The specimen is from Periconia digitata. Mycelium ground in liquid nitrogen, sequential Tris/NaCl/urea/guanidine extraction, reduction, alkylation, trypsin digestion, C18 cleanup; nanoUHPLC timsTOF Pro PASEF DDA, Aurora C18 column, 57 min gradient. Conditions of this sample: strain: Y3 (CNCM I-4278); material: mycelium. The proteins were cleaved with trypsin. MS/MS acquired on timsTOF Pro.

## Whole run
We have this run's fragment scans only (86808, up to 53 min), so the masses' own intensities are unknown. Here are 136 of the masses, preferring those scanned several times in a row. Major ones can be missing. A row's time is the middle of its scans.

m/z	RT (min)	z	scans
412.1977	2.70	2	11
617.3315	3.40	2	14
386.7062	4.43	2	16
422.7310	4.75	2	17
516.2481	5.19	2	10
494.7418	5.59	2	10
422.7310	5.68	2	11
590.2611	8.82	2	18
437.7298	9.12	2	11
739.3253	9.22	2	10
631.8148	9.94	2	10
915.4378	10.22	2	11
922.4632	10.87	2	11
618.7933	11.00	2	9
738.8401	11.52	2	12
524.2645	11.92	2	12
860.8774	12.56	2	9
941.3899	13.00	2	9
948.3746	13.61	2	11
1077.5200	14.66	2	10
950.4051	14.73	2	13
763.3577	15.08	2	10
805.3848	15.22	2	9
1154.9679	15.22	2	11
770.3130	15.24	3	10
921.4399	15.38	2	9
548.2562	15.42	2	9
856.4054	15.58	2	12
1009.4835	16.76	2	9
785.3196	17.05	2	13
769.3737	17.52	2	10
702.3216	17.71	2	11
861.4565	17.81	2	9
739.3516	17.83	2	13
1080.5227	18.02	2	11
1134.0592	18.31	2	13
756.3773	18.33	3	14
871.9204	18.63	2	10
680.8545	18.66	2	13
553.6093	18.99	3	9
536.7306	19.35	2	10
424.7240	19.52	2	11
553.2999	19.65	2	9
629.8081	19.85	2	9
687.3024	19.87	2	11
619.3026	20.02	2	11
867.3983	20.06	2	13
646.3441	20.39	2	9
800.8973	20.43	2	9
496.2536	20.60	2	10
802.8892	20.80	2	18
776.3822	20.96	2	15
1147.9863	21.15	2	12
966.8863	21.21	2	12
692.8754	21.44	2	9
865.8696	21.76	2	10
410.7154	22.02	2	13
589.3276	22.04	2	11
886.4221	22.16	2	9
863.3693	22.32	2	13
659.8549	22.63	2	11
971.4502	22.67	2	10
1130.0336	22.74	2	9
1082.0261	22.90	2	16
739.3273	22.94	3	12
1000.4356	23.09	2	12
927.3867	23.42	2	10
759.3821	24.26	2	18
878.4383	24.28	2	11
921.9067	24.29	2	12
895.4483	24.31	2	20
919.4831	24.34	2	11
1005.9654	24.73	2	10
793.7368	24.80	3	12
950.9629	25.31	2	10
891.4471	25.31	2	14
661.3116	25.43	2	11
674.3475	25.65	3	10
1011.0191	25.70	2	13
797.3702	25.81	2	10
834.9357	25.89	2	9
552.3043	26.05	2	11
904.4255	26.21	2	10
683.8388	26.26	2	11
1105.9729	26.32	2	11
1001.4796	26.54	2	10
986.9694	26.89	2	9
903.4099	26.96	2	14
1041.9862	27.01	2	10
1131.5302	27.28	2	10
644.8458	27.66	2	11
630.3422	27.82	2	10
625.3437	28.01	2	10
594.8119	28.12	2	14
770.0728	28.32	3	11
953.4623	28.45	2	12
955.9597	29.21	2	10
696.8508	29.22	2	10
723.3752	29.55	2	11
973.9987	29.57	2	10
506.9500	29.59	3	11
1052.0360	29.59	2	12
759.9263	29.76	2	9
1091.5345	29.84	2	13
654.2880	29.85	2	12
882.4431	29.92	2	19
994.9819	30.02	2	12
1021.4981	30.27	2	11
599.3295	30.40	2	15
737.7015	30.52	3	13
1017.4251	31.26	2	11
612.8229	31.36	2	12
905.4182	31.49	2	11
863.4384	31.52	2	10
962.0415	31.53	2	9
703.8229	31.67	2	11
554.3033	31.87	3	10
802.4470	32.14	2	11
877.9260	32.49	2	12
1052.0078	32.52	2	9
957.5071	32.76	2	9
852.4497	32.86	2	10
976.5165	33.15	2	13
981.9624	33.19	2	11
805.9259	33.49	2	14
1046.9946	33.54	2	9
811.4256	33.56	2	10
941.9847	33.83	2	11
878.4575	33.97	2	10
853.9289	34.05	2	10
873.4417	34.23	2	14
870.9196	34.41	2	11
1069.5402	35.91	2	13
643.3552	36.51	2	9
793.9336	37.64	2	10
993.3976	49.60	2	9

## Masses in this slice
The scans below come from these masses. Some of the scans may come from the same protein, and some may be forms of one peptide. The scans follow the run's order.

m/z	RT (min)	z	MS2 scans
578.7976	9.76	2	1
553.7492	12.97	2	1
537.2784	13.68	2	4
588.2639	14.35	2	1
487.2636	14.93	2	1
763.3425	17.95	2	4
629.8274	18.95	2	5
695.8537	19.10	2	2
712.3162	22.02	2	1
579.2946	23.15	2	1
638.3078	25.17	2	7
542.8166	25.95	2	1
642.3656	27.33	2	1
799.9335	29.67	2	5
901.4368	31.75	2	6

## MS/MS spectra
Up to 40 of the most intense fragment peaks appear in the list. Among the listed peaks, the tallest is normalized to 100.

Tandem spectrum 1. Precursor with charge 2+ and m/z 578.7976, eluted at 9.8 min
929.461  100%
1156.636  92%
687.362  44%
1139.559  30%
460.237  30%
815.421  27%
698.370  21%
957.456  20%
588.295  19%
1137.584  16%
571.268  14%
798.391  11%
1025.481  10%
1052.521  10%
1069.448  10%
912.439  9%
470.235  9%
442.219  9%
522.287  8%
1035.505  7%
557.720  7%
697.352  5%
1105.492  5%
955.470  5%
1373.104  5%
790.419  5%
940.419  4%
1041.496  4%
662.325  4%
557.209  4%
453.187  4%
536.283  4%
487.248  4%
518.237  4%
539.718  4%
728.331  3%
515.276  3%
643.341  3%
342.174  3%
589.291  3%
Peak identities: 460.237 (y4); 588.295 (y5); 687.362 (y6); 815.421 (y7); 929.461 (y8); 342.174 (b3); 470.235 (b4); 697.352 (b6); 571.268 (y5-NH3); 798.391 (y7-NH3); 912.439 (y8-NH3)
Ranked matches:
- NLNQVQPSEK (high, 99%)
Source protein: Uncharacterized protein (PDIGIT_LOCUS6655, A0A9W4XUR3)

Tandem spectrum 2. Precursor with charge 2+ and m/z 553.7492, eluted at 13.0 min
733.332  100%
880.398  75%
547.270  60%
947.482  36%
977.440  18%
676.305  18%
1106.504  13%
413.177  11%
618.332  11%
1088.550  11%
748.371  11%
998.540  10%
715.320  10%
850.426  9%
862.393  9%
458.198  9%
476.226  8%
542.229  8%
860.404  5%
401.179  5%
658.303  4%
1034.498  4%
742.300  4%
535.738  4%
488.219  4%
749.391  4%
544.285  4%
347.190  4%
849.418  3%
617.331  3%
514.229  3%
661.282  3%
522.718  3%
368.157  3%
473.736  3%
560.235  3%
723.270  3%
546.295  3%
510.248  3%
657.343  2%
Peak identities: 347.190 (y3); 476.226 (y4); 547.270 (y5); 676.305 (y6); 733.332 (y7); 880.398 (y8); 977.440 (y9); 560.235 (b5); 658.303 (y6-H2O); 715.320 (y7-H2O); 862.393 (y8-H2O); 413.177 (b4-H2O); 542.229 (b5-H2O); 742.300 (b7-H2O)
Ranked matches:
- EPFGEAEAEK (high, 99%)
Source protein: DNA replication licensing factor MCM3 (PDIGIT_LOCUS264, A0A9W4U1E6)

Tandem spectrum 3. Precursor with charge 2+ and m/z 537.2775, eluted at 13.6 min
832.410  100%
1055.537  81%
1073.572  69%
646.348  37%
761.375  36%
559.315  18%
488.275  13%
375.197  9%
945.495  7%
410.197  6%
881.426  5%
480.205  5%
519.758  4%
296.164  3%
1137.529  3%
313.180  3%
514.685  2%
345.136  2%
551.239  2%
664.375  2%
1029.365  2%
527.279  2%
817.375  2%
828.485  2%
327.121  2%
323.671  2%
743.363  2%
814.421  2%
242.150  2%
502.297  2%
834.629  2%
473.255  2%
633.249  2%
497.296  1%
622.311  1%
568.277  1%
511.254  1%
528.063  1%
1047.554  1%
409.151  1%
Peak identities: 375.197 (y3); 488.275 (y4); 559.315 (y5); 646.348 (y6); 761.375 (y7); 832.410 (y8); 945.495 (y9); 473.255 (y9 2+); 242.150 (b2); 743.363 (y7-H2O); 410.197 (b4-H2O); 568.277 (b6-H2O); 881.426 (b9-H2O); 345.136 (internal ADSA)
Ranked matches:
- QIADSAIAER (high, 99%)
Source protein: Uncharacterized protein (PDIGIT_LOCUS6655, A0A9W4XUR3)

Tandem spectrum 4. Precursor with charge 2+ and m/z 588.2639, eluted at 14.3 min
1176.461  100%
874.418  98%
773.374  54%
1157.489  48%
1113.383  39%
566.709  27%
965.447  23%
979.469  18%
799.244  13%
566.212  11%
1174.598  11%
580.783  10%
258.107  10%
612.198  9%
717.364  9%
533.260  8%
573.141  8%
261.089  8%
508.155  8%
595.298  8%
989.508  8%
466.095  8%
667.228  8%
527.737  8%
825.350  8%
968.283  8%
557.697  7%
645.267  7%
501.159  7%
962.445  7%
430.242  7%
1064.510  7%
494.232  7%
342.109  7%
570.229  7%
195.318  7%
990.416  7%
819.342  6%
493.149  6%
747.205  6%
Peak identities: 773.374 (y8); 874.418 (y9)
Ranked matches:
- DWTGPNAAESK (low, 55%)
Source protein: Uncharacterized protein (PDIGIT_LOCUS6655, A0A9W4XUR3), if the peptide is right

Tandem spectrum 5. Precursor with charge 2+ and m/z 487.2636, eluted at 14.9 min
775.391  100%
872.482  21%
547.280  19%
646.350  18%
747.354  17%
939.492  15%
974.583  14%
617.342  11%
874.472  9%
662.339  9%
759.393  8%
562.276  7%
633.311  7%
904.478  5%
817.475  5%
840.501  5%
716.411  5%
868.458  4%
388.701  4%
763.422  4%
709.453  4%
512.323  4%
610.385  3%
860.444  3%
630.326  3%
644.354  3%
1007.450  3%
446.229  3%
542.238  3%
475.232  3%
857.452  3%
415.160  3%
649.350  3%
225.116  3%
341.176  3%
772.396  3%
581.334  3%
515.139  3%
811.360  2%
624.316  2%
Peak identities: 446.229 (y4); 547.280 (y5); 646.350 (y6); 775.391 (y7)
Ranked matches:
- VVEVTVDGR (high, 99%)
Source protein: Uncharacterized protein (PDIGIT_LOCUS6655, A0A9W4XUR3)

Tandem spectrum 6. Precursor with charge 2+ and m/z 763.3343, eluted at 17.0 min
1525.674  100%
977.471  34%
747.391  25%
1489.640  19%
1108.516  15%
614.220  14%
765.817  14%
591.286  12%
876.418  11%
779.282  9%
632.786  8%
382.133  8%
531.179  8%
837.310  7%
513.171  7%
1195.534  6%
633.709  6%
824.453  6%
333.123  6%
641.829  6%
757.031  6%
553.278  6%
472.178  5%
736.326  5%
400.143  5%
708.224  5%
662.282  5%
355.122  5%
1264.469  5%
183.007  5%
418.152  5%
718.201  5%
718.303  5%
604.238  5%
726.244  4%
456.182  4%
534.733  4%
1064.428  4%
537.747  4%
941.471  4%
Peak identities: 591.286 (y5); 747.391 (y7); 876.418 (y8); 977.471 (y9); 1108.516 (y10); 1195.534 (y11); 418.152 (b4); 779.282 (b7); 1064.428 (b10); 632.786 (y12-H2O 2+); 400.143 (b4-H2O); 531.179 (b5-H2O)
Ranked matches:
- ENSSMTEGVESEVK (fairly high, 90%)
Source protein: Uncharacterized protein (PDIGIT_LOCUS6655, A0A9W4XUR3)

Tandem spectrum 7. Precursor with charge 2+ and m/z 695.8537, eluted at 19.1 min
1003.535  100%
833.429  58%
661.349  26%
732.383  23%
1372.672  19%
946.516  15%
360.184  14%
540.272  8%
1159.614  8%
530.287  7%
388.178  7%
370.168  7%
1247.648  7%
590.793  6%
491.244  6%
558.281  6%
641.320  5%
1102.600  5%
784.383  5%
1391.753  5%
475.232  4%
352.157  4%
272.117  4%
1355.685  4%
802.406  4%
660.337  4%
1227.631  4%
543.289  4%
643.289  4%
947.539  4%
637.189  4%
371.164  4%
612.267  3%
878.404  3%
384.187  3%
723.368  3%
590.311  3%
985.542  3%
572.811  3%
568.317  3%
Peak identities: 491.244 (y4); 590.311 (y5); 661.349 (y6); 732.383 (y7); 833.429 (y8); 946.516 (y9); 1003.535 (y10); 1102.600 (y11); 1159.614 (y12); 388.178 (b5); 558.281 (b7); 985.542 (y10-H2O); 543.289 (y11-NH3 2+); 370.168 (b5-H2O); 540.272 (b7-H2O); 641.320 (b8-H2O); 360.184 (a5); 530.287 (a7)
Ranked matches:
- GSSGVGLTAAVTQDK (high, 99%)
Source protein: DNA replication licensing factor MCM3 (PDIGIT_LOCUS264, A0A9W4U1E6)

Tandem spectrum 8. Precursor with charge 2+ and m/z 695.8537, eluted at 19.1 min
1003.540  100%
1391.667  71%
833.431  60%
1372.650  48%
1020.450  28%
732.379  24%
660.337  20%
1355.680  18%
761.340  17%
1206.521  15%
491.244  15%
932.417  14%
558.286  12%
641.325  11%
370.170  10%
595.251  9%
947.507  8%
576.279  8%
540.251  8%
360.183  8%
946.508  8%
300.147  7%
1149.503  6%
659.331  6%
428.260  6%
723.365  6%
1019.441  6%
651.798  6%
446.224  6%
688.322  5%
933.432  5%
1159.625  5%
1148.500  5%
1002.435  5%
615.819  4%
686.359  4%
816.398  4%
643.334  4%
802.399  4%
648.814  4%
The same precursor as scan 7 and at about the same time. Recurring here: that scan's b7, y4, y7, y8, y9, y10 and y12.
Peak identities: 491.244 (y4); 732.379 (y7); 833.431 (y8); 946.508 (y9); 1003.540 (y10); 1159.625 (y12); 558.286 (b7); 659.331 (b8); 643.334 (y6-H2O); 816.398 (y8-NH3); 370.170 (b5-H2O); 641.325 (b8-H2O); 947.507 (y9 iso1)
Ranked matches:
- GSSGVGLTAAVTQDK (fairly high, 90%)
Source protein: DNA replication licensing factor MCM3 (PDIGIT_LOCUS264, A0A9W4U1E6)

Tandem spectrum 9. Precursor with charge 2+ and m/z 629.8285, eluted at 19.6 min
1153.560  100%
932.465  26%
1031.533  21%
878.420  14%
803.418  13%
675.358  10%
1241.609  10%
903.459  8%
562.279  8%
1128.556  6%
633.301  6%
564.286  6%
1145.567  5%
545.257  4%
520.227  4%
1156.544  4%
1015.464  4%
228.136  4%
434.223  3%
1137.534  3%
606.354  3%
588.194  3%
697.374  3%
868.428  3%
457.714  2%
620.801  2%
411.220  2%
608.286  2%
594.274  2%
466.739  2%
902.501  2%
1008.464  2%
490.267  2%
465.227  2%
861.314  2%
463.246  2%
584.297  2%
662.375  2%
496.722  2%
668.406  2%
Peak identities: 434.223 (y4); 562.279 (y5); 675.358 (y6); 803.418 (y7); 932.465 (y8); 466.739 (y8 2+); 1031.533 (y9); 1145.567 (y10); 228.136 (b2); 584.297 (b5); 697.374 (b6); 545.257 (y5-NH3); 1128.556 (y10-NH3); 564.286 (y10-H2O 2+)
Ranked matches:
- INVEQLQTDAK (high, 99%)
Source protein: Uncharacterized protein (PDIGIT_LOCUS6655, A0A9W4XUR3)

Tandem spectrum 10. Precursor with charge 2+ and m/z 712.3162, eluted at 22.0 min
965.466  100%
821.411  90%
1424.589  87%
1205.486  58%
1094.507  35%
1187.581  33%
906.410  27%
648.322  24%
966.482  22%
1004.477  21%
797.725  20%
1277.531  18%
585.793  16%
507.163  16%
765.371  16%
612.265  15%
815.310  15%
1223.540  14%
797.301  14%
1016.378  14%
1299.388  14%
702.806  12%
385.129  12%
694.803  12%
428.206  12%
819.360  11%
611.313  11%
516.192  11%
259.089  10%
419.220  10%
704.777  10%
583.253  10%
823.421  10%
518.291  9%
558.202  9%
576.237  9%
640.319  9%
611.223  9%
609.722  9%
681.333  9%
Peak identities: 821.411 (y6); 965.466 (y8); 1094.507 (y9); 1223.540 (y10); 516.192 (b5); 1277.531 (b11); 576.237 (internal PEWY)
Ranked matches:
- AEEEGSPEWYVK (high, 99%)
Source protein: Uncharacterized protein (PDIGIT_LOCUS6655, A0A9W4XUR3)

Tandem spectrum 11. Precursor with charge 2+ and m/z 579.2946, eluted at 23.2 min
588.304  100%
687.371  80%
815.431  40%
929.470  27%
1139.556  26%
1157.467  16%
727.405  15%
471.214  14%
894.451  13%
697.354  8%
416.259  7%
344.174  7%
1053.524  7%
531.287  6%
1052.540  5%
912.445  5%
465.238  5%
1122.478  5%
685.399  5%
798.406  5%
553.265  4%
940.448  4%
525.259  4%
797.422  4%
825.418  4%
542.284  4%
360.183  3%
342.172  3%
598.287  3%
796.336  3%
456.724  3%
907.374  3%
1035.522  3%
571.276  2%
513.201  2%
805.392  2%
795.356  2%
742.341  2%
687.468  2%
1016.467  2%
Relative to scan 1, the neutral mass is about 0.99 Da heavier. Recurring here: that scan's y5, y6, y7 and y8.
Peak identities: 588.304 (y5); 687.371 (y6); 815.431 (y7); 929.470 (y8); 465.238 (y8 2+); 471.214 (b4); 571.276 (y5-NH3); 797.422 (y7-H2O); 798.406 (y7-NH3); 912.445 (y8-NH3); 456.724 (y8-NH3 2+); 553.265 (b5-NH3)
Ranked matches:
- N[Deamidated]LNQVQPSEK (medium, 65%)
- NLNQVQPSEK selected as M+1 (very low, 20%)
Deamidation and a 13C precursor both add about 1 Da.
Source protein: Uncharacterized protein (PDIGIT_LOCUS6655, A0A9W4XUR3)

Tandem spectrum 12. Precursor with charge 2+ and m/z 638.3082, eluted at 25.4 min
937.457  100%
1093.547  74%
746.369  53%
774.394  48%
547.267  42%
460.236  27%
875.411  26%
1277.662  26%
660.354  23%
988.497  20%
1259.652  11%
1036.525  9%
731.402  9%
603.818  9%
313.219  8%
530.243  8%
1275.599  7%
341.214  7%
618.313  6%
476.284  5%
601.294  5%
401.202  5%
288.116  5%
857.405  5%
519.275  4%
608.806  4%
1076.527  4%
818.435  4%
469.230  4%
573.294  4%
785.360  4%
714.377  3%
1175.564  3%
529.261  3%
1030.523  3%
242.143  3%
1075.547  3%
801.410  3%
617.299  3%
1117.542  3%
Peak identities: 746.369 (y6); 875.411 (y7); 988.497 (y8); 1117.542 (y9); 288.116 (b3); 401.202 (b4); 530.243 (b5); 857.405 (y7-H2O); 1275.599 (parent); 469.230 (internal ELEP)
Ranked matches:
- TGELEPEMELK (fairly high, 90%)
Source protein: Transcriptional adapter 2 (PDIGIT_LOCUS10792, A0A9W4UNW4)

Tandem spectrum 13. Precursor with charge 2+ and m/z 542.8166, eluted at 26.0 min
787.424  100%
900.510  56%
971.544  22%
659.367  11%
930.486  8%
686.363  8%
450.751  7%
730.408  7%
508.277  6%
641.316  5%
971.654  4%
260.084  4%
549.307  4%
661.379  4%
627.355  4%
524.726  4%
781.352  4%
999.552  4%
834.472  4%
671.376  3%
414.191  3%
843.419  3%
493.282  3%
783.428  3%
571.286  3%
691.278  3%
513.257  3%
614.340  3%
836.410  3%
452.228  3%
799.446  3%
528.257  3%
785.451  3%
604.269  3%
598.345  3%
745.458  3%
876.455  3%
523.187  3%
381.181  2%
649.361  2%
Peak identities: 659.367 (y6); 730.408 (y7); 787.424 (y8); 900.510 (y9); 971.544 (y10)
Ranked matches:
- LALGADGLVQK (high, 99%)
Source protein: Uncharacterized protein (PDIGIT_LOCUS6655, A0A9W4XUR3)

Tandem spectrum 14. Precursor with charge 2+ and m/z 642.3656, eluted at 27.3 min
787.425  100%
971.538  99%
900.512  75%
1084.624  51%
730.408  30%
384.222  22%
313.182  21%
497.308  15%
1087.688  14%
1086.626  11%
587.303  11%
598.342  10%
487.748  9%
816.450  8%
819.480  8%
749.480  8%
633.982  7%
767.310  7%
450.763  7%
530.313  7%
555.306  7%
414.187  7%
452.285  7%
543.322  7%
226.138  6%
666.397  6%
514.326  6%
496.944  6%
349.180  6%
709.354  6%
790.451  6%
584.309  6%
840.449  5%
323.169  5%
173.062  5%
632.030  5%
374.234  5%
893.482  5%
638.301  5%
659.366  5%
Relative to scan 13, the neutral mass is about 199.10 Da heavier. The peaks in common include that scan's y6, y7, y8, y9 and y10.
Peak identities: 374.234 (y3); 659.366 (y6); 730.408 (y7); 787.425 (y8); 900.512 (y9); 450.763 (y9 2+); 971.538 (y10); 1084.624 (y11); 313.182 (b3); 384.222 (b4); 497.308 (b5); 598.342 (y12-NH3 2+); 893.482 (b10-NH3)
Ranked matches:
- AQLALGADGLVQK (high, 99%)
Source protein: Uncharacterized protein (PDIGIT_LOCUS6655, A0A9W4XUR3)

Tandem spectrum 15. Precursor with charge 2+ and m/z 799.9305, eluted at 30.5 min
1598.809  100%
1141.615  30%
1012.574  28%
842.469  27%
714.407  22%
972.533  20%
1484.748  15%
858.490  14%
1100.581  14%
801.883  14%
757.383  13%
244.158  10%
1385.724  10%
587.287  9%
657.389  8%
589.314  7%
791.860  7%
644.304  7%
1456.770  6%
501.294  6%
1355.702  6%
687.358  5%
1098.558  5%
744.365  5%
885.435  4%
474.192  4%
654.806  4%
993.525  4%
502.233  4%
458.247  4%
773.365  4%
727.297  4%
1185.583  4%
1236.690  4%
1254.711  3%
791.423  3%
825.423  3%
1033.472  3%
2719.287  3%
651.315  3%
Peak identities: 501.294 (y5); 657.389 (y7); 714.407 (y8); 842.469 (y9); 1012.574 (y11); 1141.615 (y12); 1254.711 (y13); 1385.724 (y14); 1456.770 (y15); 458.247 (b5); 587.287 (b6); 644.304 (b7); 757.383 (b8); 885.435 (b9); 1098.558 (b12); 1185.583 (b13); 1355.702 (b15); 1236.690 (y13-H2O); 791.423 (parent-NH3 2+)
Ranked matches:
- AAAMLEGLQGGVSAVPK (high, 99%)
Source protein: Uncharacterized protein (PDIGIT_LOCUS6655, A0A9W4XUR3)

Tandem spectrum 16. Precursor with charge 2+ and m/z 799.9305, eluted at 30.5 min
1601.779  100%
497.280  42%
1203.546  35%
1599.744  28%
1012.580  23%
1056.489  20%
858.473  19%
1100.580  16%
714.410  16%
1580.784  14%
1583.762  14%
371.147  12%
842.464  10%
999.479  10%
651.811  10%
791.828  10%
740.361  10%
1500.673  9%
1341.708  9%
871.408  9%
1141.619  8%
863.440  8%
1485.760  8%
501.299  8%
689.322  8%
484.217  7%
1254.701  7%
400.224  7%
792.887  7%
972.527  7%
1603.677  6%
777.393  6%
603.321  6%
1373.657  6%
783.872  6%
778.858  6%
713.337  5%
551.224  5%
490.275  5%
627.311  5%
The same precursor as scan 15 and at about the same time. Recurring here: that scan's y5, y8, y9, y11, y12 and y13.
Peak identities: 501.299 (y5); 714.410 (y8); 842.464 (y9); 1012.580 (y11); 1141.619 (y12); 1254.701 (y13); 999.479 (b11)
Ranked matches:
- AAAMLEGLQGGVSAVPK (fairly high, 90%)
Source protein: Uncharacterized protein (PDIGIT_LOCUS6655, A0A9W4XUR3)

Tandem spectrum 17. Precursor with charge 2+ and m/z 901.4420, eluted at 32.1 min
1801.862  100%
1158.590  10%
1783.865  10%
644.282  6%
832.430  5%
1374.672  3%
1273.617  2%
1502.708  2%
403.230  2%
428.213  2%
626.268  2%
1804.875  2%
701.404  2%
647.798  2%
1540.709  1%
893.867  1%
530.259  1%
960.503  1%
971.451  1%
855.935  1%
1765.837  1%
Peak identities: 403.230 (y3); 701.404 (y6); 832.430 (y7); 960.503 (y8); 1158.590 (y10); 1273.617 (y11); 1374.672 (y12); 1502.708 (y14); 428.213 (b5); 644.282 (b7); 626.268 (b7-H2O); 1801.862 (parent)
Ranked matches:
- EGLGATDPTQMQGILDR (high, 99%)
Source protein: Uncharacterized protein (PDIGIT_LOCUS6655, A0A9W4XUR3)

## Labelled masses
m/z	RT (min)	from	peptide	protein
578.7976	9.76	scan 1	NLNQVQPSEK	Uncharacterized protein (A0A9W4XUR3)
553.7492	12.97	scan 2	EPFGEAEAEK	DNA replication licensing factor MCM3 (A0A9W4U1E6)
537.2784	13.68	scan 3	QIADSAIAER	Uncharacterized protein (A0A9W4XUR3)
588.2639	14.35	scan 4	DWTGPNAAESK (uncertain)	Uncharacterized protein (A0A9W4XUR3), if the peptide is right
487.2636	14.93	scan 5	VVEVTVDGR	Uncharacterized protein (A0A9W4XUR3)
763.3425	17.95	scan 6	ENSSMTEGVESEVK	Uncharacterized protein (A0A9W4XUR3)
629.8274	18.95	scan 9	INVEQLQTDAK	Uncharacterized protein (A0A9W4XUR3)
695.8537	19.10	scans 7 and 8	GSSGVGLTAAVTQDK	DNA replication licensing factor MCM3 (A0A9W4U1E6)
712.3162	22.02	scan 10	AEEEGSPEWYVK	Uncharacterized protein (A0A9W4XUR3)
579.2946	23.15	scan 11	N[Deamidated]LNQVQPSEK (uncertain)	Uncharacterized protein (A0A9W4XUR3)
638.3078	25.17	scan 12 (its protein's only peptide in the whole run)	TGELEPEMELK	Transcriptional adapter 2 (A0A9W4UNW4) (rests on one peptide)
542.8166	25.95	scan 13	LALGADGLVQK	Uncharacterized protein (A0A9W4XUR3)
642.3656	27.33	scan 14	AQLALGADGLVQK	Uncharacterized protein (A0A9W4XUR3)
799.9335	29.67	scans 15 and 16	AAAMLEGLQGGVSAVPK	Uncharacterized protein (A0A9W4XUR3)
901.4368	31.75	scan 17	EGLGATDPTQMQGILDR	Uncharacterized protein (A0A9W4XUR3)

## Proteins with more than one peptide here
- Scans 1, 3, 5, 6, 9, 10, 11, 13, 14, 15, 16 and 17: 10 peptides of Uncharacterized protein (PDIGIT_LOCUS6655, A0A9W4XUR3). These scans cover residues 357-368, 526-534, 631-644, 745-754, 759-771, 839-855, 879-888, 1428-1438 and 1670-1686 of its 1814 residues. Scan 4 may belong here too.
- Scans 2, 7 and 8: 2 peptides of DNA replication licensing factor MCM3 (PDIGIT_LOCUS264, A0A9W4U1E6). These scans cover residues 377-391 and 847-856 of its 877 residues.